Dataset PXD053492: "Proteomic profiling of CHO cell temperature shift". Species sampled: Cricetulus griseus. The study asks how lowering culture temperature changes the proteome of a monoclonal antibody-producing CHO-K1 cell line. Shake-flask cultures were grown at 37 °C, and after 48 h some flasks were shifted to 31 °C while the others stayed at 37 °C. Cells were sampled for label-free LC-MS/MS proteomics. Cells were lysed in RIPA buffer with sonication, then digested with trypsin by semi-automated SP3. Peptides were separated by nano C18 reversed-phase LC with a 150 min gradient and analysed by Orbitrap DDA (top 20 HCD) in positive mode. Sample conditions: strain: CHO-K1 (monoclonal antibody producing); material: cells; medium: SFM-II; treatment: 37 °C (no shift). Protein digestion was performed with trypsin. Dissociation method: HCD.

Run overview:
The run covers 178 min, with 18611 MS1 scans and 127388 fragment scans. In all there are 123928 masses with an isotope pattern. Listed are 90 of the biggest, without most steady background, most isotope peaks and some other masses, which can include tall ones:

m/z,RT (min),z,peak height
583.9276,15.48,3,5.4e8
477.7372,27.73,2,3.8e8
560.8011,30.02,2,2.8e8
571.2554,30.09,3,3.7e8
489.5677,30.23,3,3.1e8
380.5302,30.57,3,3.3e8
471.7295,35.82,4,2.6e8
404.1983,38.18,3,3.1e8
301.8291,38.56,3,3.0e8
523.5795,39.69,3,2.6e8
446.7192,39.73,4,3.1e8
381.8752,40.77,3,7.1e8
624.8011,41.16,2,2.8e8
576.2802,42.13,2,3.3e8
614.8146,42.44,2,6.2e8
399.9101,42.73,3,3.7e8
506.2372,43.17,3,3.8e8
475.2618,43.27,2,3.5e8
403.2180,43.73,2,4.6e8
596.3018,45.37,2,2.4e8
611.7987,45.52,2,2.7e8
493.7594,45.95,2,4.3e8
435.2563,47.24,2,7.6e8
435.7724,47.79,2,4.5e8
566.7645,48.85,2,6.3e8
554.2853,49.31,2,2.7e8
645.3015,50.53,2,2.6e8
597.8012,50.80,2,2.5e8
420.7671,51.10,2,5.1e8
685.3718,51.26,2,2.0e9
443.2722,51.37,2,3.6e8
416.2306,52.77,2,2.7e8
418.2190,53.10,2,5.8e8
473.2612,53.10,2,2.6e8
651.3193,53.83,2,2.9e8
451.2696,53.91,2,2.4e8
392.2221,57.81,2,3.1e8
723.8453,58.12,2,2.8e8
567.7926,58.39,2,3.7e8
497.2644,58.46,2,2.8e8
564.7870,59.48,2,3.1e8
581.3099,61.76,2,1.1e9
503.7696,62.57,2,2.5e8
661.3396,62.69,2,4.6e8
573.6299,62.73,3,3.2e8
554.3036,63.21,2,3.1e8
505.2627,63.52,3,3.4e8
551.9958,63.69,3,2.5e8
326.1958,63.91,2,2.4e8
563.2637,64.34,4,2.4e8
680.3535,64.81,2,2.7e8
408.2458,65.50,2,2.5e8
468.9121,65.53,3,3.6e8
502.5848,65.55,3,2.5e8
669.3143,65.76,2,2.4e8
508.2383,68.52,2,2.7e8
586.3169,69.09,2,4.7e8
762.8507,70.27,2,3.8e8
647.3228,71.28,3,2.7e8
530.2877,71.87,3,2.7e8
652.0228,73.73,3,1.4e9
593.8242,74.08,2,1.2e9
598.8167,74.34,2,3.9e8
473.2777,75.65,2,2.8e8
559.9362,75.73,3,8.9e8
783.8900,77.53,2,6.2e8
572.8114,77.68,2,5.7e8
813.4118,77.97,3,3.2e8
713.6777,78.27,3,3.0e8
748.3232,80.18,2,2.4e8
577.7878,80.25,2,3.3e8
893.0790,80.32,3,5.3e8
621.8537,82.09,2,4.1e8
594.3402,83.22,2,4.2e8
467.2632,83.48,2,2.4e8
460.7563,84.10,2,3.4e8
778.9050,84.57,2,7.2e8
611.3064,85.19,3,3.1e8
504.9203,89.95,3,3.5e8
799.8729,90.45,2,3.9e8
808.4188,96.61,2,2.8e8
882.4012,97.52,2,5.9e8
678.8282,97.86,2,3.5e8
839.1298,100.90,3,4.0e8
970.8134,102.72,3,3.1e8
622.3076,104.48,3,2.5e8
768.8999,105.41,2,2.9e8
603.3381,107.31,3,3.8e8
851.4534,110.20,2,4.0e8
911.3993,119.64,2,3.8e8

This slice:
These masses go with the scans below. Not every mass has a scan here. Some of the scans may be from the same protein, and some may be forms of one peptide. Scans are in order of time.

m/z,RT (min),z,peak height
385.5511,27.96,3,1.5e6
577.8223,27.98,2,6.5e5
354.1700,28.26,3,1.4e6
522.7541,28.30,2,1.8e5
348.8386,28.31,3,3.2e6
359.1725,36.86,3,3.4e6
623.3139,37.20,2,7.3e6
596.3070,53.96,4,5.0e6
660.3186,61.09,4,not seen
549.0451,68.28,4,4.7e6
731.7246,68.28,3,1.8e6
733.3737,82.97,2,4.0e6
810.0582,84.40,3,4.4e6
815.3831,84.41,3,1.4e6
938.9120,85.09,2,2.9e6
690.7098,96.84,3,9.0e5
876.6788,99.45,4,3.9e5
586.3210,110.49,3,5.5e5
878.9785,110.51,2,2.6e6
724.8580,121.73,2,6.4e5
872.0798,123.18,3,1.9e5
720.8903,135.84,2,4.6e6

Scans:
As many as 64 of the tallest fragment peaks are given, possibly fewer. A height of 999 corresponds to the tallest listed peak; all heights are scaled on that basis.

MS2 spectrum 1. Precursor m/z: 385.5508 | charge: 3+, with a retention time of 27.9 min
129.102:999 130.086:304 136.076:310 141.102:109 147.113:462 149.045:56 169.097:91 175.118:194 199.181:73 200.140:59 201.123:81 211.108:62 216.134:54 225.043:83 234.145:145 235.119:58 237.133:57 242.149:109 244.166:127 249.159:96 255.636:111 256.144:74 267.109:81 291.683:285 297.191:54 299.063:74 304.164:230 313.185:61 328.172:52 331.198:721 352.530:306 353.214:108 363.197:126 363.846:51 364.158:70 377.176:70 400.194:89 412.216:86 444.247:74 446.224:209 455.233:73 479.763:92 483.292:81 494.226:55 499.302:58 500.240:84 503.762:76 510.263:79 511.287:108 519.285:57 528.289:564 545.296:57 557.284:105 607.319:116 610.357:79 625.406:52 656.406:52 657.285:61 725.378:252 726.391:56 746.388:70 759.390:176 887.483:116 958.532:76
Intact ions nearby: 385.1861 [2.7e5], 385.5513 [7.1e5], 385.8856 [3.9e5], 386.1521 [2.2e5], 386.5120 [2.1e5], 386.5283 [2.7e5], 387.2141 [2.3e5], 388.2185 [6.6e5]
Shortlist:
1. VPAKDVVDPSK | 99%
Peak labels:
129.102 999 y1-H2O
130.086 304 y1-NH3
136.076 310 ?
141.102 109 ?
147.113 462 y1
149.045 56 ?
169.097 91 ?
175.118 194 ?
199.181 73 ?
200.140 59 ?
201.123 81 ?
211.108 62 ?
216.134 54 y2-H2O
225.043 83 ?
234.145 145 y2
235.119 58 ?
237.133 57 ?
242.149 109 ?
244.166 127 ?
249.159 96 ?
255.636 111 ?
256.144 74 b5++
267.109 81 ?
291.683 285 ?
297.191 54 internal PAK
299.063 74 ?
304.164 230 ?
313.185 61 y3-H2O
328.172 52 ?
331.198 721 y3
352.530 306 y10+++
353.214 108 ?
363.197 126 ?
363.846 51 ?
364.158 70 ?
377.176 70 ?
400.194 89 ?
412.216 86 internal PAKD
444.247 74 y8++
446.224 209 y4
455.233 73 ?
479.763 92 y9++
483.292 81 a5
494.226 55 ?
499.302 58 ?
500.240 84 ?
503.762 76 ?
510.263 79 ?
511.287 108 b5
519.285 57 y10-H2O++
528.289 564 y10++
545.296 57 y5
557.284 105 ?
607.319 116 ?
610.357 79 b6
625.406 52 ?
656.406 52 ?
657.285 61 ?
725.378 252 ?
726.391 56 ?
746.388 70 ?
759.390 176 y7
887.483 116 y8
958.532 76 ?

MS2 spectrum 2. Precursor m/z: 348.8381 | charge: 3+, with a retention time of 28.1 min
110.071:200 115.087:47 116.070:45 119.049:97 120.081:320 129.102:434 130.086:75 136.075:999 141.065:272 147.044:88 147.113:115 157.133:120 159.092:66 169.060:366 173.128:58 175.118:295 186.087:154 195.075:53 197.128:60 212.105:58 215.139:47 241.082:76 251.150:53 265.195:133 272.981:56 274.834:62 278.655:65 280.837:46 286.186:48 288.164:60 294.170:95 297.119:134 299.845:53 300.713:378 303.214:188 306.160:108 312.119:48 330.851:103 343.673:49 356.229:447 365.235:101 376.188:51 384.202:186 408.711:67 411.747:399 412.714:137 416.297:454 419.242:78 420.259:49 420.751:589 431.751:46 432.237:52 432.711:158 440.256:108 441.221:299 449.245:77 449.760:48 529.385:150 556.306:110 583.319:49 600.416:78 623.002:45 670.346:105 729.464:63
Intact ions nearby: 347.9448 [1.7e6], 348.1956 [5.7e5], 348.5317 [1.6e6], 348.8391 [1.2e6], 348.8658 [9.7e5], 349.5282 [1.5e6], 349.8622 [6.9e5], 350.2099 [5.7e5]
Shortlist:
1. YGGPNHIMR | 99%
Peak labels:
110.071 200 immonium H
115.087 47 ?
116.070 45 ?
119.049 97 ?
120.081 320 ?
129.102 434 ?
130.086 75 ?
136.075 999 immonium Y
141.065 272 ?
147.044 88 ?
147.113 115 ?
157.133 120 ?
159.092 66 ?
169.060 366 ?
173.128 58 ?
175.118 295 y1
186.087 154 ?
195.075 53 ?
197.128 60 ?
212.105 58 internal GGP
215.139 47 ?
241.082 76 ?
251.150 53 ?
265.195 133 ?
272.981 56 ?
274.834 62 ?
278.655 65 y4++
280.837 46 ?
286.186 48 ?
288.164 60 ?
294.170 95 ?
297.119 134 ?
299.845 53 ?
300.713 378 ?
303.214 188 ?
306.160 108 y2
312.119 48 ?
330.851 103 ?
343.673 49 ?
356.229 447 ?
365.235 101 ?
376.188 51 ?
384.202 186 y6++
408.711 67 ?
411.747 399 ?
412.714 137 y7++
416.297 454 ?
419.242 78 y3
420.259 49 ?
420.751 589 ?
431.751 46 ?
432.237 52 ?
432.711 158 y8-NH3++
440.256 108 ?
441.221 299 y8++
449.245 77 ?
449.760 48 ?
529.385 150 ?
556.306 110 y4
583.319 49 ?
600.416 78 ?
623.002 45 ?
670.346 105 y5
729.464 63 ?
Apparently also in the isolation window: EGQEAILKR (3+, m/z 348.53): y2 303.21, y3 416.30, y4 529.39, y5 600.42, y6 729.46

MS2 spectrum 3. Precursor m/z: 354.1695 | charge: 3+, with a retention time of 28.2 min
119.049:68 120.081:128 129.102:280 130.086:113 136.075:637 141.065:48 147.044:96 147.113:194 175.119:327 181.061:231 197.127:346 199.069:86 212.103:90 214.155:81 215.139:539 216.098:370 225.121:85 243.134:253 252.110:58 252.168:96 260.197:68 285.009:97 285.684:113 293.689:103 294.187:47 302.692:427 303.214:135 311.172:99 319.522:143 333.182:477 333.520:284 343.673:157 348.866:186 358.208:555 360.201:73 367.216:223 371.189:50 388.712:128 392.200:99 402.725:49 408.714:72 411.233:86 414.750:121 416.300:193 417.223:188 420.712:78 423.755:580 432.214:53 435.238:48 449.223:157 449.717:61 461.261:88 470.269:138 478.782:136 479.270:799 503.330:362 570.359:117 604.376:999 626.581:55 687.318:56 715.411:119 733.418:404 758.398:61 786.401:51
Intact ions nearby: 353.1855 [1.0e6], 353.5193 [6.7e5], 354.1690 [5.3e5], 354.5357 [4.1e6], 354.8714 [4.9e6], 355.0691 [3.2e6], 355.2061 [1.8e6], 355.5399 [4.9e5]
Against scan 2, the neutral mass is about 15.99 Da heavier. Shared peaks include that scan's y1. Shifted by that mass, divided by the ion's charge: that scan's y3 to 435.24, y6++ to 392.20, y7++ to 420.71, y8++ to 449.22.
Shortlist:
1. YGGPNHIM[Oxidation]R | 90%
Peak labels:
119.049 68 ?
120.081 128 ?
129.102 280 ?
130.086 113 ?
136.075 637 immonium Y
141.065 48 ?
147.044 96 ?
147.113 194 ?
175.119 327 y1
181.061 231 ?
197.127 346 ?
199.069 86 ?
212.103 90 ?
214.155 81 ?
215.139 539 ?
216.098 370 ?
225.121 85 ?
243.134 253 ?
252.110 58 ?
252.168 96 ?
260.197 68 ?
285.009 97 ?
285.684 113 ?
293.689 103 ?
294.187 47 ?
302.692 427 ?
303.214 135 ?
311.172 99 ?
319.522 143 ?
333.182 477 ?
333.520 284 ?
343.673 157 y5++
348.866 186 ?
358.208 555 ?
360.201 73 y6-CH4SO++
367.216 223 ?
371.189 50 ?
388.712 128 y7-CH4SO++
392.200 99 y6++
402.725 49 ?
408.714 72 ?
411.233 86 ?
414.750 121 ?
416.300 193 ?
417.223 188 y8-CH4SO++
420.712 78 y7++
423.755 580 ?
432.214 53 ?
435.238 48 y3
449.223 157 y8++
449.717 61 ?
461.261 88 ?
470.269 138 ?
478.782 136 ?
479.270 799 ?
503.330 362 ?
570.359 117 ?
604.376 999 ?
626.581 55 ?
687.318 56 ?
715.411 119 ?
733.418 404 ?
758.398 61 ?
786.401 51 ?
Apparently also in the isolation window: SQLETSLKR (3+, m/z 354.54): b2 216.10, y2 303.21, y3 416.30, y4 503.33, y5 604.38, y6 733.42

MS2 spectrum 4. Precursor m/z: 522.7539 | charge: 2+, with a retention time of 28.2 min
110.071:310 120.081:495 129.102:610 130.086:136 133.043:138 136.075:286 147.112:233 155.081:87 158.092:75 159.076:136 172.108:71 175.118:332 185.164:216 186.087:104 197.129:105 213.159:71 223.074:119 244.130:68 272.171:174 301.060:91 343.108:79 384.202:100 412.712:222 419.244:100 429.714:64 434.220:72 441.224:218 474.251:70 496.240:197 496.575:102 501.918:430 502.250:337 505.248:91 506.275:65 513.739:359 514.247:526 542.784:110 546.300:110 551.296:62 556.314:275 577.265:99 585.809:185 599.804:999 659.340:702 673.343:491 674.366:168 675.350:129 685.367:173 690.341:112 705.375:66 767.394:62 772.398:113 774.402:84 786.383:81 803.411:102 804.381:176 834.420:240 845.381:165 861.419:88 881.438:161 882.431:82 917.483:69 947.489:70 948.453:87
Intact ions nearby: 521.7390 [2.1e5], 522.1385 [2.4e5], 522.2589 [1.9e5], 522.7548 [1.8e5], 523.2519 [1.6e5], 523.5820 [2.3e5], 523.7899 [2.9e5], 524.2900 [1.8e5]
The same neutral mass as scan 2, at another charge and at about the same time. The peaks in common include scan 2's y1, y3, y6++, y7++ and y8++.
Shortlist:
1. YGGPNHIMR | 80%
Peak labels:
110.071 310 immonium H
120.081 495 ?
129.102 610 ?
130.086 136 ?
133.043 138 ?
136.075 286 immonium Y
147.112 233 ?
155.081 87 ?
158.092 75 y1-NH3
159.076 136 ?
172.108 71 ?
175.118 332 y1
185.164 216 ?
186.087 104 ?
197.129 105 ?
213.159 71 ?
223.074 119 ?
244.130 68 ?
272.171 174 ?
301.060 91 ?
343.108 79 ?
384.202 100 y6++
412.712 222 y7++
419.244 100 y3
429.714 64 ?
434.220 72 ?
441.224 218 y8++
474.251 70 ?
496.240 197 ?
496.575 102 ?
501.918 430 ?
502.250 337 ?
505.248 91 ?
506.275 65 ?
513.739 359 ?
514.247 526 precursor-NH3++
542.784 110 ?
546.300 110 ?
551.296 62 ?
556.314 275 ?
577.265 99 ?
585.809 185 ?
599.804 999 ?
659.340 702 ?
673.343 491 ?
674.366 168 ?
675.350 129 ?
685.367 173 ?
690.341 112 ?
705.375 66 ?
767.394 62 y6
772.398 113 ?
774.402 84 ?
786.383 81 ?
803.411 102 ?
804.381 176 ?
834.420 240 ?
845.381 165 ?
861.419 88 ?
881.438 161 y8
882.431 82 ?
917.483 69 ?
947.489 70 ?
948.453 87 ?

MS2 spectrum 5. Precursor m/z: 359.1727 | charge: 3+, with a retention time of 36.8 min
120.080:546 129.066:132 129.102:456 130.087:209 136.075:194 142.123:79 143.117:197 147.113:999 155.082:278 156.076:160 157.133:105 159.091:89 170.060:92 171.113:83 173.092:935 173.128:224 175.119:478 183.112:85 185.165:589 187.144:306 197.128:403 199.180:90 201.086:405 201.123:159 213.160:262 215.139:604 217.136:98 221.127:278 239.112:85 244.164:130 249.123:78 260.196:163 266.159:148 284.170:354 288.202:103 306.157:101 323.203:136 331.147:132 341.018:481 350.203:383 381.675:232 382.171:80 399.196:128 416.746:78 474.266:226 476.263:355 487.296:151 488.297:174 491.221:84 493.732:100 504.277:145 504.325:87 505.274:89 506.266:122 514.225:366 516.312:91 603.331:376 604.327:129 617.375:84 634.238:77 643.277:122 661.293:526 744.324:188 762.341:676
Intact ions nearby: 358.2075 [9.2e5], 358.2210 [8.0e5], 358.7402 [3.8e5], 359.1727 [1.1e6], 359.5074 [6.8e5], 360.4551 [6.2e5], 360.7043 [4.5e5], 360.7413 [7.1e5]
Shortlist:
1. AEITFDDHK | 99%
Peak labels:
120.080 546 immonium F
129.066 132 ?
129.102 456 y1-H2O
130.087 209 y1-NH3
136.075 194 ?
142.123 79 ?
143.117 197 ?
147.113 999 y1
155.082 278 ?
156.076 160 ?
157.133 105 ?
159.091 89 ?
170.060 92 ?
171.113 83 ?
173.092 935 a2
173.128 224 ?
175.119 478 ?
183.112 85 ?
185.165 589 ?
187.144 306 ?
197.128 403 ?
199.180 90 ?
201.086 405 b2
201.123 159 ?
213.160 262 ?
215.139 604 ?
217.136 98 ?
221.127 278 ?
239.112 85 ?
244.164 130 ?
249.123 78 ?
260.196 163 ?
266.159 148 y2-H2O
284.170 354 y2
288.202 103 ?
306.157 101 ?
323.203 136 ?
331.147 132 y5++
341.018 481 ?
350.203 383 ?
381.675 232 y6++
382.171 80 y3-NH3
399.196 128 y3
416.746 78 ?
474.266 226 ?
476.263 355 ?
487.296 151 ?
488.297 174 ?
491.221 84 ?
493.732 100 y8-H2O++
504.277 145 ?
504.325 87 ?
505.274 89 ?
506.266 122 ?
514.225 366 y4
516.312 91 ?
603.331 376 ?
604.327 129 ?
617.375 84 ?
634.238 77 ?
643.277 122 y5-H2O
661.293 526 y5
744.324 188 y6-H2O
762.341 676 y6

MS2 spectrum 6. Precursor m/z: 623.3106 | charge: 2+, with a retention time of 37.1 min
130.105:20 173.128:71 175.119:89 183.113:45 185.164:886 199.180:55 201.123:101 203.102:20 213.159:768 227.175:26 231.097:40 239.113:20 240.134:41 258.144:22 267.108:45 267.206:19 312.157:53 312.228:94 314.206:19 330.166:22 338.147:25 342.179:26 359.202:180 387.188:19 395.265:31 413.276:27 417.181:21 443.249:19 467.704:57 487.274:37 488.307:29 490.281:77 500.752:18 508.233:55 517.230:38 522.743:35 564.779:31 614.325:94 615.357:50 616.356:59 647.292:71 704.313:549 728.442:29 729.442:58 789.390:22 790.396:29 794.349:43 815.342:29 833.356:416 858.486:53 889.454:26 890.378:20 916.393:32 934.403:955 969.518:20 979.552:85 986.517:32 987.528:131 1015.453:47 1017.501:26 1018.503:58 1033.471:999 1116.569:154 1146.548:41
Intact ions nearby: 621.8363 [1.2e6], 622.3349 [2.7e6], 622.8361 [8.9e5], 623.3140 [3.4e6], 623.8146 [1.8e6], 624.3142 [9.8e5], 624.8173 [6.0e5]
Shortlist:
1. VIVTEGC[Carbamidomethyl]QPSR | 90%
Peak labels:
130.105 20 ?
173.128 71 internal VT-CO
175.119 89 y1
183.113 45 internal VT-H2O
185.164 886 a2
199.180 55 ?
201.123 101 internal VT
203.102 20 internal TE-CO
213.159 768 b2
227.175 26 ?
231.097 40 internal TE
239.113 20 ?
240.134 41 ?
258.144 22 ?
267.108 45 ?
267.206 19 ?
312.157 53 internal VTE-H2O
312.228 94 b3
314.206 19 internal IVT
330.166 22 internal VTE
338.147 25 ?
342.179 26 y3-NH3
359.202 180 y3
387.188 19 internal VTEG
395.265 31 b4-H2O
413.276 27 b4
417.181 21 y7++
443.249 19 internal IVTE
467.704 57 y8++
487.274 37 ?
488.307 29 ?
490.281 77 ?
500.752 18 ?
508.233 55 y9-H2O++
517.230 38 ?
522.743 35 ?
564.779 31 y10-H2O++
614.325 94 ?
615.357 50 ?
616.356 59 ?
647.292 71 y5
704.313 549 y6
728.442 29 ?
729.442 58 ?
789.390 22 ?
790.396 29 ?
794.349 43 ?
815.342 29 y7-H2O
833.356 416 y7
858.486 53 ?
889.454 26 ?
890.378 20 ?
916.393 32 y8-H2O
934.403 955 y8
969.518 20 ?
979.552 85 ?
986.517 32 ?
987.528 131 ?
1015.453 47 y9-H2O
1017.501 26 ?
1018.503 58 ?
1033.471 999 y9
1116.569 154 ?
1146.548 41 y10

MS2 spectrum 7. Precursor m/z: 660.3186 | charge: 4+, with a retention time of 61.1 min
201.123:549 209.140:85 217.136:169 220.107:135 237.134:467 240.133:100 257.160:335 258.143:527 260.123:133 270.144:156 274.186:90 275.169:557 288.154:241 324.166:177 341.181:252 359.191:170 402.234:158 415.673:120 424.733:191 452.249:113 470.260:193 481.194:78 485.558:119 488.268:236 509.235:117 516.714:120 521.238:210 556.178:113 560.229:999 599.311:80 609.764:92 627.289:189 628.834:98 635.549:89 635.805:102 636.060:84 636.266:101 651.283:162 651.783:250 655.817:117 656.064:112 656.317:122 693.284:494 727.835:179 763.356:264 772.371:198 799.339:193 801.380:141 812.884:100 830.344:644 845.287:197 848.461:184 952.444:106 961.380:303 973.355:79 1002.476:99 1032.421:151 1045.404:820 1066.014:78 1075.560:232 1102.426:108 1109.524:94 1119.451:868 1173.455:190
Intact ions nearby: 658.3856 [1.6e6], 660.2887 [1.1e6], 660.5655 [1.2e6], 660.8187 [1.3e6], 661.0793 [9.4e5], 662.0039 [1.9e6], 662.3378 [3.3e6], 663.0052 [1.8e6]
Shortlist:
1. VHSPSGAVEECHVSELEPDKYAVR | 90%
Peak labels:
201.123 549 ?
209.140 85 a2
217.136 169 ?
220.107 135 ?
237.134 467 b2
240.133 100 ?
257.160 335 y2-NH3
258.143 527 ?
260.123 133 ?
270.144 156 ?
274.186 90 y2
275.169 557 ?
288.154 241 ?
324.166 177 b3
341.181 252 ?
359.191 170 b8-H2O++
402.234 158 ?
415.673 120 ?
424.733 191 y7++
452.249 113 ?
470.260 193 ?
481.194 78 ?
485.558 119 ?
488.268 236 ?
509.235 117 ?
516.714 120 ?
521.238 210 ?
556.178 113 ?
560.229 999 ?
599.311 80 ?
609.764 92 ?
627.289 189 ?
628.834 98 ?
635.549 89 y23++++
635.805 102 y23++++ isotope
636.060 84 y23++++ 2nd isotope
636.266 101 ?
651.283 162 ?
651.783 250 ?
655.817 117 precursor-H2O++++
656.064 112 precursor-NH3++++
656.317 122 precursor-NH3++++ isotope
693.284 494 ?
727.835 179 ?
763.356 264 ?
772.371 198 y21+++
799.339 193 ?
801.380 141 y22+++
812.884 100 ?
830.344 644 ?
845.287 197 ?
848.461 184 y7
952.444 106 y16++
961.380 303 ?
973.355 79 ?
1002.476 99 ?
1032.421 151 ?
1045.404 820 ?
1066.014 78 y19++
1075.560 232 ?
1102.426 108 ?
1109.524 94 y20++
1119.451 868 ?
1173.455 190 ?

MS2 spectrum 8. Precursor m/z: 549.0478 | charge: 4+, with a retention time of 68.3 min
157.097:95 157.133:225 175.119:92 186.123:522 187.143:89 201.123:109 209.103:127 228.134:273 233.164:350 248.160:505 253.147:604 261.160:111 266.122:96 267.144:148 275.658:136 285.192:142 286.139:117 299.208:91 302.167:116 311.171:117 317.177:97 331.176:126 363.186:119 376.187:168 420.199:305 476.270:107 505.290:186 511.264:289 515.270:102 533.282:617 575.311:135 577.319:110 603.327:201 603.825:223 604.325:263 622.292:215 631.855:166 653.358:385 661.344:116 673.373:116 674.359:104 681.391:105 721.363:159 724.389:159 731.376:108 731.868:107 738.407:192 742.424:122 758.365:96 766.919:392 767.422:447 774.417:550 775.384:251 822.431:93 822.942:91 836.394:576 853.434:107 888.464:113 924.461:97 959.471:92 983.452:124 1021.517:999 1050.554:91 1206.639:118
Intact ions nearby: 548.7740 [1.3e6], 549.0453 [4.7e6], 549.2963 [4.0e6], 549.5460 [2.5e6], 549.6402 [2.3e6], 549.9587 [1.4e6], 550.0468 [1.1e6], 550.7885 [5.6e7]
Shortlist:
1. AHGPGLQGGLVGKPAEFTIDTK | 99%
Peak labels:
157.097 95 internal VG
157.133 225 ?
175.119 92 ?
186.123 522 internal GK
187.143 89 ?
201.123 109 ?
209.103 127 b2
228.134 273 internal GGL
233.164 350 ?
248.160 505 y2
253.147 604 ?
261.160 111 ?
266.122 96 b3
267.144 148 b6++
275.658 136 ?
285.192 142 internal VGK
286.139 117 ?
299.208 91 ?
302.167 116 ?
311.171 117 ?
317.177 97 ?
331.176 126 b7++
363.186 119 y3
376.187 168 ?
420.199 305 b5
476.270 107 y4
505.290 186 a6
511.264 289 y9++
515.270 102 b6-H2O
533.282 617 b6
575.311 135 y10++
577.319 110 y5
603.327 201 ?
603.825 223 y11++
604.325 263 y11++ isotope
622.292 215 ?
631.855 166 ?
653.358 385 y12++
661.344 116 b7
673.373 116 ?
674.359 104 ?
681.391 105 ?
721.363 159 ?
724.389 159 y6
731.376 108 ?
731.868 107 ?
738.407 192 y14++
742.424 122 ?
758.365 96 b9-NH3
766.919 392 y15++
767.422 447 y15++ isotope
774.417 550 ?
775.384 251 b9
822.431 93 y16-NH3++
822.942 91 ?
836.394 576 y7-NH3
853.434 107 y7
888.464 113 b10
924.461 97 y8
959.471 92 ?
983.452 124 ?
1021.517 999 y9
1050.554 91 ?
1206.639 118 y11

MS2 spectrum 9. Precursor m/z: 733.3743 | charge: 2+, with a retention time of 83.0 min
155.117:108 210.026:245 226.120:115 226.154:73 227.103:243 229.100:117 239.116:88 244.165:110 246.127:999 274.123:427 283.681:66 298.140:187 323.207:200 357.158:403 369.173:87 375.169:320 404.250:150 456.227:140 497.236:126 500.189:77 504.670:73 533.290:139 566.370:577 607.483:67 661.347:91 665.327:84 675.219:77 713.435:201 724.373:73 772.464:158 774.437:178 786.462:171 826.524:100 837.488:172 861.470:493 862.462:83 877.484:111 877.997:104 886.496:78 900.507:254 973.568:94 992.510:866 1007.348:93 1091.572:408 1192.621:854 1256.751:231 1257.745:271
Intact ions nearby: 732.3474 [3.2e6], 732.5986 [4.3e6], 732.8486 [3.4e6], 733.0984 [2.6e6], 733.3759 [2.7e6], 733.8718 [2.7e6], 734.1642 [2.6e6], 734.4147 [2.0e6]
Shortlist:
1. C[Carbamidomethyl]LTVMSLQESGLK | 99%
Peak labels:
155.117 108 ?
210.026 245 ?
226.120 115 ?
226.154 73 ?
227.103 243 ?
229.100 117 ?
239.116 88 ?
244.165 110 ?
246.127 999 a2
274.123 427 b2
283.681 66 ?
298.140 187 ?
323.207 200 ?
357.158 403 b3-H2O
369.173 87 ?
375.169 320 b3
404.250 150 y4
456.227 140 b4-H2O
497.236 126 ?
500.189 77 ?
504.670 73 ?
533.290 139 y5
566.370 577 ?
607.483 67 ?
661.347 91 y6
665.327 84 ?
675.219 77 ?
713.435 201 ?
724.373 73 precursor-H2O++
772.464 158 ?
774.437 178 y7
786.462 171 ?
826.524 100 ?
837.488 172 ?
861.470 493 y8
862.462 83 ?
877.484 111 ?
877.997 104 ?
886.496 78 ?
900.507 254 ?
973.568 94 ?
992.510 866 y9
1007.348 93 ?
1091.572 408 y10
1192.621 854 y11
1256.751 231 ?
1257.745 271 ?

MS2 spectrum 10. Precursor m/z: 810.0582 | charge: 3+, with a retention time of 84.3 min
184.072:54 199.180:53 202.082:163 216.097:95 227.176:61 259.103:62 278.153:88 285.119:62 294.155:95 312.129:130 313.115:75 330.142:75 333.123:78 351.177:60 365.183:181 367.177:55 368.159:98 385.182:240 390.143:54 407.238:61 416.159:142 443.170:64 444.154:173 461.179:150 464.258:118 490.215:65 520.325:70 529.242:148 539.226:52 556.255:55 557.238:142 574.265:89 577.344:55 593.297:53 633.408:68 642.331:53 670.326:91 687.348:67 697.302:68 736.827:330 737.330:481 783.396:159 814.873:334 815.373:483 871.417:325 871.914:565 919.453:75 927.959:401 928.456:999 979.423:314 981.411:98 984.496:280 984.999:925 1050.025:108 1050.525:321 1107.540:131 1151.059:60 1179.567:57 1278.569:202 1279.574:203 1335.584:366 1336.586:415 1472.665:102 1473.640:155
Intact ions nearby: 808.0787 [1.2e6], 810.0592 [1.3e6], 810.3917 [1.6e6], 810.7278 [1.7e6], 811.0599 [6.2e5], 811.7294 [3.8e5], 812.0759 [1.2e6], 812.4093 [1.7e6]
Shortlist:
1. AGSNMLLIGVHGPTTPC[Carbamidomethyl]EEVSMK | 99%
Peak labels:
184.072 54 internal SN-H2O
199.180 53 internal LL-CO
202.082 163 internal SN
216.097 95 b3
227.176 61 internal LL
259.103 62 internal GSN
278.153 88 y2
285.119 62 ?
294.155 95 internal GVH
312.129 130 b4-H2O
313.115 75 b4-NH3
330.142 75 b4
333.123 78 internal SNM
351.177 60 internal GVHG
365.183 181 y3
367.177 55 ?
368.159 98 ?
385.182 240 ?
390.143 54 internal GSNM
407.238 61 internal IGVH
416.159 142 ?
443.170 64 b5-H2O
444.154 173 b5-NH3
461.179 150 b5
464.258 118 y4
490.215 65 y8++
520.325 70 ?
529.242 148 ?
539.226 52 ?
556.255 55 b6-H2O
557.238 142 b6-NH3
574.265 89 b6
577.344 55 ?
593.297 53 y5
633.408 68 ?
642.331 53 ?
670.326 91 b7-NH3
687.348 67 b7
697.302 68 ?
736.827 330 y13++
737.330 481 y13++ isotope
783.396 159 b8-NH3
814.873 334 y15++
815.373 483 y15++ isotope
871.417 325 y16++
871.914 565 y16++ isotope
919.453 75 y17-NH3++
927.959 401 y17++
928.456 999 ?
979.423 314 y8
981.411 98 ?
984.496 280 y18++
984.999 925 ?
1050.025 108 y19++
1050.525 321 ?
1107.540 131 ?
1151.059 60 ?
1179.567 57 ?
1278.569 202 y11
1279.574 203 y11 isotope
1335.584 366 y12
1336.586 415 y12 isotope
1472.665 102 y13
1473.640 155 ?

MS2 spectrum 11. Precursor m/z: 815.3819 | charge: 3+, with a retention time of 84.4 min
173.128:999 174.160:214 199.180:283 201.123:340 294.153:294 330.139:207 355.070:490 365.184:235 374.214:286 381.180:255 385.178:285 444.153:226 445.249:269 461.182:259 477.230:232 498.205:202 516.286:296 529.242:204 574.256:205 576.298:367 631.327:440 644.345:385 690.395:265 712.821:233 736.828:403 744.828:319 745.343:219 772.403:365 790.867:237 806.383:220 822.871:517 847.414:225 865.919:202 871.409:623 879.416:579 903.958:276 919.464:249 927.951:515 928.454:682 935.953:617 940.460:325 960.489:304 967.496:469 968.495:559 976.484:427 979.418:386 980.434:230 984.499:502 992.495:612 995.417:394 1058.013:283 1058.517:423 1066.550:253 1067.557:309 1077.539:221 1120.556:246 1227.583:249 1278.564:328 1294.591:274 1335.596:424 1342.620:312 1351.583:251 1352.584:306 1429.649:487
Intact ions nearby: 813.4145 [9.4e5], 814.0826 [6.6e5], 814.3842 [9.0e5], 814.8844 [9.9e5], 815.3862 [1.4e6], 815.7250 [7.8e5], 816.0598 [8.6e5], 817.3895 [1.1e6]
Relative to scan 10, this peptide measures about 15.97 Da heavier. The peaks in common include scan 10's b4, b5 and b6. Moved by the same mass, divided by the ion's charge: that scan's y8++ to 498.21, y12 to 1351.58, y13++ to 744.83, y15++ to 822.87, y16++ to 879.42.
Shortlist:
1. AGSNMLLIGVHGPTTPC[Carbamidomethyl]EEVSM[Oxidation]K | 90%
Peak labels:
173.128 999 ?
174.160 214 ?
199.180 283 ?
201.123 340 ?
294.153 294 y2
330.139 207 b4
355.070 490 ?
365.184 235 ?
374.214 286 ?
381.180 255 y3
385.178 285 ?
444.153 226 b5-NH3
445.249 269 ?
461.182 259 b5
477.230 232 ?
498.205 202 y8++
516.286 296 ?
529.242 204 ?
574.256 205 b6
576.298 367 ?
631.327 440 ?
644.345 385 ?
690.395 265 ?
712.821 233 y13-CH4SO++
736.828 403 ?
744.828 319 y13++
745.343 219 ?
772.403 365 ?
790.867 237 y15-CH4SO++
806.383 220 ?
822.871 517 y15++
847.414 225 y16-CH4SO++
865.919 202 ?
871.409 623 ?
879.416 579 y16++
903.958 276 y17-CH4SO++
919.464 249 ?
927.951 515 ?
928.454 682 ?
935.953 617 y17++
940.460 325 ?
960.489 304 ?
967.496 469 ?
968.495 559 ?
976.484 427 ?
979.418 386 ?
980.434 230 ?
984.499 502 ?
992.495 612 y18++
995.417 394 y8
1058.013 283 y19++
1058.517 423 y19++ isotope
1066.550 253 ?
1067.557 309 ?
1077.539 221 ?
1120.556 246 ?
1227.583 249 ?
1278.564 328 ?
1294.591 274 ?
1335.596 424 ?
1342.620 312 ?
1351.583 251 y12
1352.584 306 y12 isotope
1429.649 487 ?
Apparently also in the isolation window: IIQGQGVDEPLSETGFQQAAAAGR (3+, m/z 815.08): y4 374.21, y5 445.25, y6 516.29, y7 644.35, y8 772.40, y11 1077.54

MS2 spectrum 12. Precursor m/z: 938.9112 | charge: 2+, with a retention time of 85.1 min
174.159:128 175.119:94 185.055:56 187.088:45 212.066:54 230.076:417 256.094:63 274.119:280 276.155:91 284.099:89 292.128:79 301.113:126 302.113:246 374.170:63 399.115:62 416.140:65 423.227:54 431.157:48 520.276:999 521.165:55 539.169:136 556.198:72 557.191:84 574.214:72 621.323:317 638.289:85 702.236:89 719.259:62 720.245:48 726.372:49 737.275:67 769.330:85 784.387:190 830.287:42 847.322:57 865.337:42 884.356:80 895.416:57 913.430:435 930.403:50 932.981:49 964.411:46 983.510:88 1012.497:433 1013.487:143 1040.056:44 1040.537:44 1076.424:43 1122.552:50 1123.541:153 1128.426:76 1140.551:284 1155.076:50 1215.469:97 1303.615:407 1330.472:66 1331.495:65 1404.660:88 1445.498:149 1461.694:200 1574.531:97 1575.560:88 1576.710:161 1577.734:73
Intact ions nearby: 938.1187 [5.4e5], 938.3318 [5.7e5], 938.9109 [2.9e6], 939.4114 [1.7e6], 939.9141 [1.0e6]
Shortlist:
1. DNADGTYQVEYTPFEK | 99%
Peak labels:
174.159 128 ?
175.119 94 ?
185.055 56 ?
187.088 45 ?
212.066 54 b2-H2O
230.076 417 b2
256.094 63 ?
274.119 280 ?
276.155 91 y2
284.099 89 ?
292.128 79 internal YQ
301.113 126 b3
302.113 246 ?
374.170 63 internal PFE
399.115 62 b4-NH3
416.140 65 b4
423.227 54 y3
431.157 48 ?
520.276 999 y4
521.165 55 ?
539.169 136 ?
556.198 72 b6-H2O
557.191 84 b6-NH3
574.214 72 b6
621.323 317 y5
638.289 85 ?
702.236 89 ?
719.259 62 b7-H2O
720.245 48 b7-NH3
726.372 49 ?
737.275 67 b7
769.330 85 ?
784.387 190 y6
830.287 42 ?
847.322 57 b8-H2O
865.337 42 b8
884.356 80 ?
895.416 57 y7-H2O
913.430 435 y7
930.403 50 precursor-NH3++
932.981 49 ?
964.411 46 b9
983.510 88 ?
1012.497 433 y8
1013.487 143 ?
1040.056 44 ?
1040.537 44 ?
1076.424 43 b10-NH3
1122.552 50 y9-H2O
1123.541 153 y9-NH3
1128.426 76 ?
1140.551 284 y9
1155.076 50 ?
1215.469 97 ?
1303.615 407 y10
1330.472 66 ?
1331.495 65 ?
1404.660 88 y11
1445.498 149 ?
1461.694 200 y12
1574.531 97 ?
1575.560 88 ?
1576.710 161 y13
1577.734 73 ?
Apparently also in the isolation window: DWEDDSDEDMSNFDR (2+, m/z 938.33): y1 175.12, b2 302.11, b3 431.16, y5 638.29, y6 769.33, y7 884.36, y9 1128.43

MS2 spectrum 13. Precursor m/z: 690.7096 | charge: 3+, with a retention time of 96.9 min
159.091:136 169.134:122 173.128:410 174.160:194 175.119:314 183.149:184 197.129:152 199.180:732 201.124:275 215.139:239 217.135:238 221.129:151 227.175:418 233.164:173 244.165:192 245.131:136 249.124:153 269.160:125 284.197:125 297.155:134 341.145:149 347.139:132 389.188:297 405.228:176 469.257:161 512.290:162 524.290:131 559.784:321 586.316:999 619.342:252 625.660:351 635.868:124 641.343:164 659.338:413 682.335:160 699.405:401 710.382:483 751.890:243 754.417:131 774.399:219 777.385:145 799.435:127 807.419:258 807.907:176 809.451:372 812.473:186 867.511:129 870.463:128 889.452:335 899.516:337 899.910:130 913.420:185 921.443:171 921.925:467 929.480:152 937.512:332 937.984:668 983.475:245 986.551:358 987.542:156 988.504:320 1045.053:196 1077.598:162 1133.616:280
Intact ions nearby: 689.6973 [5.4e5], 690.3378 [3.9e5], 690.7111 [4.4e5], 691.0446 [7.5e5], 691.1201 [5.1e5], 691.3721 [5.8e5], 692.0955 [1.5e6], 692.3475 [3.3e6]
Shortlist:
1. GAGKAPLDVQFSSLLPGDAVK | 90%
Peak labels:
159.091 136 ?
169.134 122 ?
173.128 410 ?
174.160 194 ?
175.119 314 ?
183.149 184 ?
197.129 152 ?
199.180 732 ?
201.124 275 ?
215.139 239 ?
217.135 238 ?
221.129 151 ?
227.175 418 ?
233.164 173 ?
244.165 192 ?
245.131 136 ?
249.124 153 ?
269.160 125 ?
284.197 125 ?
297.155 134 b4-NH3
341.145 149 internal PGDA
347.139 132 ?
389.188 297 ?
405.228 176 b9++
469.257 161 b10++
512.290 162 ?
524.290 131 ?
559.784 321 ?
586.316 999 y6
619.342 252 ?
625.660 351 ?
635.868 124 ?
641.343 164 ?
659.338 413 ?
682.335 160 ?
699.405 401 y7
710.382 483 b8
751.890 243 ?
754.417 131 ?
774.399 219 ?
777.385 145 ?
799.435 127 ?
807.419 258 ?
807.907 176 ?
809.451 372 b9
812.473 186 ?
867.511 129 ?
870.463 128 y17-NH3++
889.452 335 ?
899.516 337 y9
899.910 130 ?
913.420 185 ?
921.443 171 ?
921.925 467 ?
929.480 152 ?
937.512 332 b10
937.984 668 ?
983.475 245 ?
986.551 358 y10
987.542 156 ?
988.504 320 ?
1045.053 196 ?
1077.598 162 ?
1133.616 280 y11

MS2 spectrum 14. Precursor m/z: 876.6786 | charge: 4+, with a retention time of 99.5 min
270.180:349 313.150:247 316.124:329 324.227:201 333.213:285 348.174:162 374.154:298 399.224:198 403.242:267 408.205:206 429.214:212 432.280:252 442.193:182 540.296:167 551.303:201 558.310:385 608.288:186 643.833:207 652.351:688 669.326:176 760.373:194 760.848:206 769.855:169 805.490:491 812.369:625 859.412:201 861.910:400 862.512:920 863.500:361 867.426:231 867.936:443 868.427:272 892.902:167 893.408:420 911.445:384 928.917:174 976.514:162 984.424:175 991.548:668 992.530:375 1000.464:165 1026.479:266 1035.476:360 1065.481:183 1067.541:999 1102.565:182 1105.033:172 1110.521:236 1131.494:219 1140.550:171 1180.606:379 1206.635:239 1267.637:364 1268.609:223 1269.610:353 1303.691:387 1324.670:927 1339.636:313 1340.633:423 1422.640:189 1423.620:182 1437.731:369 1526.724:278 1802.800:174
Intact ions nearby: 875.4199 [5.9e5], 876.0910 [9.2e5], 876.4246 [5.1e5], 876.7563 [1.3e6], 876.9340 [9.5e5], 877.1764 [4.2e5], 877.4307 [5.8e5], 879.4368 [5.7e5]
Shortlist:
1. GLVEPVNVMDNGDGTHTVTYTPSQEGPYIVSVK | 90%
Peak labels:
270.180 349 b3
313.150 247 internal PSQ
316.124 329 ?
324.227 201 ?
333.213 285 y3
348.174 162 ?
374.154 298 ?
399.224 198 b4
403.242 267 y7++
408.205 206 ?
429.214 212 ?
432.280 252 y4
442.193 182 internal PSQE
540.296 167 ?
551.303 201 y10-H2O++
558.310 385 ?
608.288 186 ?
643.833 207 y12-NH3++
652.351 688 y12++
669.326 176 ?
760.373 194 y21+++
760.848 206 ?
769.855 169 ?
805.490 491 y7
812.369 625 ?
859.412 201 ?
861.910 400 ?
862.512 920 y8
863.500 361 ?
867.426 231 ?
867.936 443 ?
868.427 272 ?
892.902 167 ?
893.408 420 ?
911.445 384 ?
928.917 174 ?
976.514 162 ?
984.424 175 ?
991.548 668 y9
992.530 375 ?
1000.464 165 ?
1026.479 266 ?
1035.476 360 ?
1065.481 183 ?
1067.541 999 ?
1102.565 182 y10-NH3
1105.033 172 ?
1110.521 236 ?
1131.494 219 ?
1140.550 171 b22-H2O++
1180.606 379 ?
1206.635 239 y11
1267.637 364 ?
1268.609 223 ?
1269.610 353 ?
1303.691 387 y12
1324.670 927 ?
1339.636 313 y25-H2O++
1340.633 423 b13
1422.640 189 ?
1423.620 182 ?
1437.731 369 ?
1526.724 278 ?
1802.800 174 ?

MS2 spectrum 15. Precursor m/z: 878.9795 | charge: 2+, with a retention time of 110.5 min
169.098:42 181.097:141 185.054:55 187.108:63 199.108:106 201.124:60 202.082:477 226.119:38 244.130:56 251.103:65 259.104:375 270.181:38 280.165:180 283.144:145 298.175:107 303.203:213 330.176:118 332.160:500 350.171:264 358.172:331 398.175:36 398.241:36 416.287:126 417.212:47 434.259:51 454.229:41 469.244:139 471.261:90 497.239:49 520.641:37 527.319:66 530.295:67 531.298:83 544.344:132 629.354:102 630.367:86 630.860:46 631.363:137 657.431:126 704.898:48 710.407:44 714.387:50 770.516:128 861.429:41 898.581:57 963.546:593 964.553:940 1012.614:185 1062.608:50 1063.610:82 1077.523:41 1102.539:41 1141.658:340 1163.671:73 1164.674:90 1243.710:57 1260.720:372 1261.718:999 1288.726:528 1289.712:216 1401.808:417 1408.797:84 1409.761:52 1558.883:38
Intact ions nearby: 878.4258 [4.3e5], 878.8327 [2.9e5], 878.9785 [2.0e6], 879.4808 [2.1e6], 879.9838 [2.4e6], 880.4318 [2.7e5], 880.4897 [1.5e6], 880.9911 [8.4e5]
Shortlist:
1. VSYFPTVPGVYIVSTK | 99%
Peak labels:
169.098 42 b2-H2O
181.097 141 ?
185.054 55 ?
187.108 63 b2
199.108 106 ?
201.124 60 ?
202.082 477 ?
226.119 38 ?
244.130 56 ?
251.103 65 ?
259.104 375 ?
270.181 38 ?
280.165 180 internal PTV-H2O
283.144 145 ?
298.175 107 internal PTV
303.203 213 ?
330.176 118 ?
332.160 500 b3-H2O
350.171 264 b3
358.172 331 ?
398.175 36 ?
398.241 36 ?
416.287 126 ?
417.212 47 internal PGVY
434.259 51 y4
454.229 41 ?
469.244 139 a4
471.261 90 ?
497.239 49 b4
520.641 37 ?
527.319 66 ?
530.295 67 internal PGVYI
531.298 83 ?
544.344 132 ?
629.354 102 ?
630.367 86 ?
630.860 46 y12++
631.363 137 ?
657.431 126 ?
704.898 48 ?
710.407 44 y6
714.387 50 ?
770.516 128 ?
861.429 41 ?
898.581 57 ?
963.546 593 y9
964.553 940 ?
1012.614 185 ?
1062.608 50 y10
1063.610 82 ?
1077.523 41 ?
1102.539 41 ?
1141.658 340 ?
1163.671 73 y11
1164.674 90 y11 isotope
1243.710 57 y12-NH3
1260.720 372 y12
1261.718 999 ?
1288.726 528 ?
1289.712 216 ?
1401.808 417 ?
1408.797 84 ?
1409.761 52 ?
1558.883 38 ?

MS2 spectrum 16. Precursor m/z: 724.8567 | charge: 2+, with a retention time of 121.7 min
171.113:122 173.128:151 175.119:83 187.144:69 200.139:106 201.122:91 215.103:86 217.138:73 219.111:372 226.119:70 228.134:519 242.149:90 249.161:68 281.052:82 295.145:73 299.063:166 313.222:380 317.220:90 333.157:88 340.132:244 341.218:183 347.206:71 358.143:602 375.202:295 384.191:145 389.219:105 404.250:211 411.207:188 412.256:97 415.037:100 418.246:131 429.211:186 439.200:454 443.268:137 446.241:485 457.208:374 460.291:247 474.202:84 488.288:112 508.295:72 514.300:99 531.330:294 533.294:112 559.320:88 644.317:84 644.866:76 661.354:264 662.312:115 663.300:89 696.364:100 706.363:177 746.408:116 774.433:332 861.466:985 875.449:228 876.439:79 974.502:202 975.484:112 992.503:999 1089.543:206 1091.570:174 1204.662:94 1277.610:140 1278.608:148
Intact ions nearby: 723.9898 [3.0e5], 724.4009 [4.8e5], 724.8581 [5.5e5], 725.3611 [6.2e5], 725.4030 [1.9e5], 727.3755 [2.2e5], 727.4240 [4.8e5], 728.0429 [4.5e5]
Relative to scan 9, the neutral mass is about 17.04 Da lighter. The peaks in common include scan 9's y4, y5, y6, y7, y8, y9 and y10. Moved by the same mass: that scan's b3 to 358.14.
Shortlist:
1. C[Pyro-carbamidomethyl]LTVMSLQESGLK | 70%
Peak labels:
171.113 122 internal GL
173.128 151 internal TV-CO
175.119 83 ?
187.144 69 ?
200.139 106 ?
201.122 91 internal TV
215.103 86 ?
217.138 73 ?
219.111 372 ?
226.119 70 ?
228.134 519 ?
242.149 90 internal LQ
249.161 68 ?
281.052 82 ?
295.145 73 ?
299.063 166 ?
313.222 380 ?
317.220 90 y3
333.157 88 ?
340.132 244 b3-H2O
341.218 183 ?
347.206 71 ?
358.143 602 b3
375.202 295 ?
384.191 145 ?
389.219 105 ?
404.250 211 y4
411.207 188 ?
412.256 97 ?
415.037 100 ?
418.246 131 ?
429.211 186 ?
439.200 454 b4-H2O
443.268 137 ?
446.241 485 ?
457.208 374 b4
460.291 247 ?
474.202 84 ?
488.288 112 ?
508.295 72 ?
514.300 99 ?
531.330 294 ?
533.294 112 y5
559.320 88 ?
644.317 84 y6-NH3
644.866 76 ?
661.354 264 y6
662.312 115 ?
663.300 89 ?
696.364 100 ?
706.363 177 ?
746.408 116 ?
774.433 332 y7
861.466 985 y8
875.449 228 ?
876.439 79 ?
974.502 202 y9-H2O
975.484 112 y9-NH3
992.503 999 y9
1089.543 206 ?
1091.570 174 y10
1204.662 94 ?
1277.610 140 ?
1278.608 148 ?

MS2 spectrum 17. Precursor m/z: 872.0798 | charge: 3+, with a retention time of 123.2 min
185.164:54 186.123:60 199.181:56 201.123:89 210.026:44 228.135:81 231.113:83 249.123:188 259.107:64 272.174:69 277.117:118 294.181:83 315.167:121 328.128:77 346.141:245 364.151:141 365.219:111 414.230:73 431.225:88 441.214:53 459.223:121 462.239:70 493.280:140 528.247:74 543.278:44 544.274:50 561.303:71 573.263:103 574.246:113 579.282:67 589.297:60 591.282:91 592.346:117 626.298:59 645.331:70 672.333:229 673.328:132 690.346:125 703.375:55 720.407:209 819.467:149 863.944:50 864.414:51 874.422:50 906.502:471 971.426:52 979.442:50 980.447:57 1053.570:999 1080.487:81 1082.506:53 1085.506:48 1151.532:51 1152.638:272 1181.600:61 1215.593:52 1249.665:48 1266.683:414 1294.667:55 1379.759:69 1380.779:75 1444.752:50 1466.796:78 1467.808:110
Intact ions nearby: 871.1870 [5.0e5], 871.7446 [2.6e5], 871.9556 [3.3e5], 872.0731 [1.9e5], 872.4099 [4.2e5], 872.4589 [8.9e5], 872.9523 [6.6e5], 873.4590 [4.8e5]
Shortlist:
1. FGGVDIPNSPFTVMATDGEVTAMEK as its M+1 isotope | 85%
Peak labels:
185.164 54 ?
186.123 60 ?
199.181 56 ?
201.123 89 ?
210.026 44 ?
228.135 81 ?
231.113 83 ?
249.123 188 ?
259.107 64 ?
272.174 69 ?
277.117 118 ?
294.181 83 ?
315.167 121 ?
328.128 77 ?
346.141 245 ?
364.151 141 ?
365.219 111 ?
414.230 73 ?
431.225 88 ?
441.214 53 ?
459.223 121 ?
462.239 70 ?
493.280 140 ?
528.247 74 ?
543.278 44 ?
544.274 50 ?
561.303 71 a6
573.263 103 ?
574.246 113 ?
579.282 67 y5
589.297 60 b6
591.282 91 ?
592.346 117 ?
626.298 59 ?
645.331 70 ?
672.333 229 ?
673.328 132 ?
690.346 125 ?
703.375 55 ?
720.407 209 ?
819.467 149 ?
863.944 50 ?
864.414 51 y8
874.422 50 ?
906.502 471 ?
971.426 52 ?
979.442 50 y9
980.447 57 y9 isotope
1053.570 999 ?
1080.487 81 y10
1082.506 53 ?
1085.506 48 ?
1151.532 51 y11
1152.638 272 ?
1181.600 61 ?
1215.593 52 ?
1249.665 48 ?
1266.683 414 ?
1294.667 55 ?
1379.759 69 ?
1380.779 75 ?
1444.752 50 ?
1466.796 78 ?
1467.808 110 ?

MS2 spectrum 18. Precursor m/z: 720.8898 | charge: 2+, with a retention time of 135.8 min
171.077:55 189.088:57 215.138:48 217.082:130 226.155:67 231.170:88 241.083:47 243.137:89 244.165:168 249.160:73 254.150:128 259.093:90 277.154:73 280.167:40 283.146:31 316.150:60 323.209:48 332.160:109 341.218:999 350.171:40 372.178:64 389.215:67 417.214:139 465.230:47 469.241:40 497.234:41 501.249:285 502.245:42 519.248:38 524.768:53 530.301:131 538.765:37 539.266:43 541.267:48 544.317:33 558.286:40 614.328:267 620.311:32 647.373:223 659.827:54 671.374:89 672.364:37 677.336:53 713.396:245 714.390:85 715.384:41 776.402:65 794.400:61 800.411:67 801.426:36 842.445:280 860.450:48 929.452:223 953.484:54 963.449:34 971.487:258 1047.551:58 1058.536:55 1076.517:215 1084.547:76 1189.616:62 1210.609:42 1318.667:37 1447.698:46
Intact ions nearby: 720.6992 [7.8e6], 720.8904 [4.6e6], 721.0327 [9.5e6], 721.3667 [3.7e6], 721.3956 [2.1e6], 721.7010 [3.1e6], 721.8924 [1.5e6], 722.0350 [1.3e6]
Against scan 15, this peptide measures about 316.18 Da lighter. Recurring here: that scan's b3 and b4. Shifted by that mass: that scan's y9 to 647.37 (y6 here).
Shortlist:
1. VSYFPTVPGVYIV | 85%
Peak labels:
171.077 55 ?
189.088 57 ?
215.138 48 ?
217.082 130 ?
226.155 67 ?
231.170 88 y2
241.083 47 ?
243.137 89 ?
244.165 168 ?
249.160 73 ?
254.150 128 ?
259.093 90 ?
277.154 73 ?
280.167 40 ?
283.146 31 ?
316.150 60 ?
323.209 48 ?
332.160 109 b3-H2O
341.218 999 ?
350.171 40 b3
372.178 64 ?
389.215 67 ?
417.214 139 ?
465.230 47 ?
469.241 40 a4
497.234 41 b4
501.249 285 ?
502.245 42 ?
519.248 38 ?
524.768 53 ?
530.301 131 ?
538.765 37 ?
539.266 43 ?
541.267 48 ?
544.317 33 ?
558.286 40 ?
614.328 267 ?
620.311 32 ?
647.373 223 y6
659.827 54 ?
671.374 89 ?
672.364 37 ?
677.336 53 b6-H2O
713.396 245 ?
714.390 85 ?
715.384 41 ?
776.402 65 b7-H2O
794.400 61 b7
800.411 67 ?
801.426 36 ?
842.445 280 ?
860.450 48 ?
929.452 223 ?
953.484 54 ?
963.449 34 ?
971.487 258 ?
1047.551 58 b10
1058.536 55 ?
1076.517 215 ?
1084.547 76 ?
1189.616 62 ?
1210.609 42 b11
1318.667 37 ?
1447.698 46 ?

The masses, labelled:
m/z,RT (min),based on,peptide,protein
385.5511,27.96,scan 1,VPAKDVVDPSK,Flnb
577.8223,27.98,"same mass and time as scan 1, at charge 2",VPAKDVVDPSK,Flnb
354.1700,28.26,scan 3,YGGPNHIM[Oxidation]R,Flnb
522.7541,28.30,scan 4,YGGPNHIMR (uncertain),"Flnb, if the peptide is right"
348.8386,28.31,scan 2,YGGPNHIMR,Flnb
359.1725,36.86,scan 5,AEITFDDHK,Flnb
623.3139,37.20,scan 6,VIVTEGC[Carbamidomethyl]QPSR,Flnb
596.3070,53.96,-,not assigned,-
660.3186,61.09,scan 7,VHSPSGAVEECHVSELEPDKYAVR,Flnb
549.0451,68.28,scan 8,AHGPGLQGGLVGKPAEFTIDTK,Flnb
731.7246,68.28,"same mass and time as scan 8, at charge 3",AHGPGLQGGLVGKPAEFTIDTK,Flnb
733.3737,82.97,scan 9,C[Carbamidomethyl]LTVMSLQESGLK,Flnb
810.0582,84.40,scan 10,AGSNMLLIGVHGPTTPC[Carbamidomethyl]EEVSMK,Flnb
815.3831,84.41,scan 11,AGSNMLLIGVHGPTTPC[Carbamidomethyl]EEVSM[Oxidation]K,Flnb
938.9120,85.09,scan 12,DNADGTYQVEYTPFEK,Flnb
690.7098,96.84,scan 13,GAGKAPLDVQFSSLLPGDAVK,Flnb
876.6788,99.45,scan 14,GLVEPVNVMDNGDGTHTVTYTPSQEGPYIVSVK,Flnb
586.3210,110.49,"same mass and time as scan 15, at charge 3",VSYFPTVPGVYIVSTK,Flnb
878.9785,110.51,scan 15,VSYFPTVPGVYIVSTK,Flnb
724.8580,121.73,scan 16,C[Pyro-carbamidomethyl]LTVMSLQESGLK (uncertain),"Flnb, if the peptide is right"
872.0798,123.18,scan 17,FGGVDIPNSPFTVMATDGEVTAMEK as its M+1 isotope,Flnb
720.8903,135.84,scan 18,VSYFPTVPGVYIV,Flnb

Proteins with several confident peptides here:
- Scans 1, 2, 3, 5, 6, 7, 8, 9, 10, 11, 12, 13, 14, 15, 17 and 18: 14 peptides of Filamin, beta (Flnb, G3HFM4). These scans cover residues 874-894, 1045-1066, 1284-1299, 1320-1330, 1413-1423, 1464-1496, 1690-1714, 2059-2074, 2236-2244, 2289-2301, 2323-2346, 2456-2464 and 2540-2562 of its 2602 residues. Scans 4 and 16 may belong here too.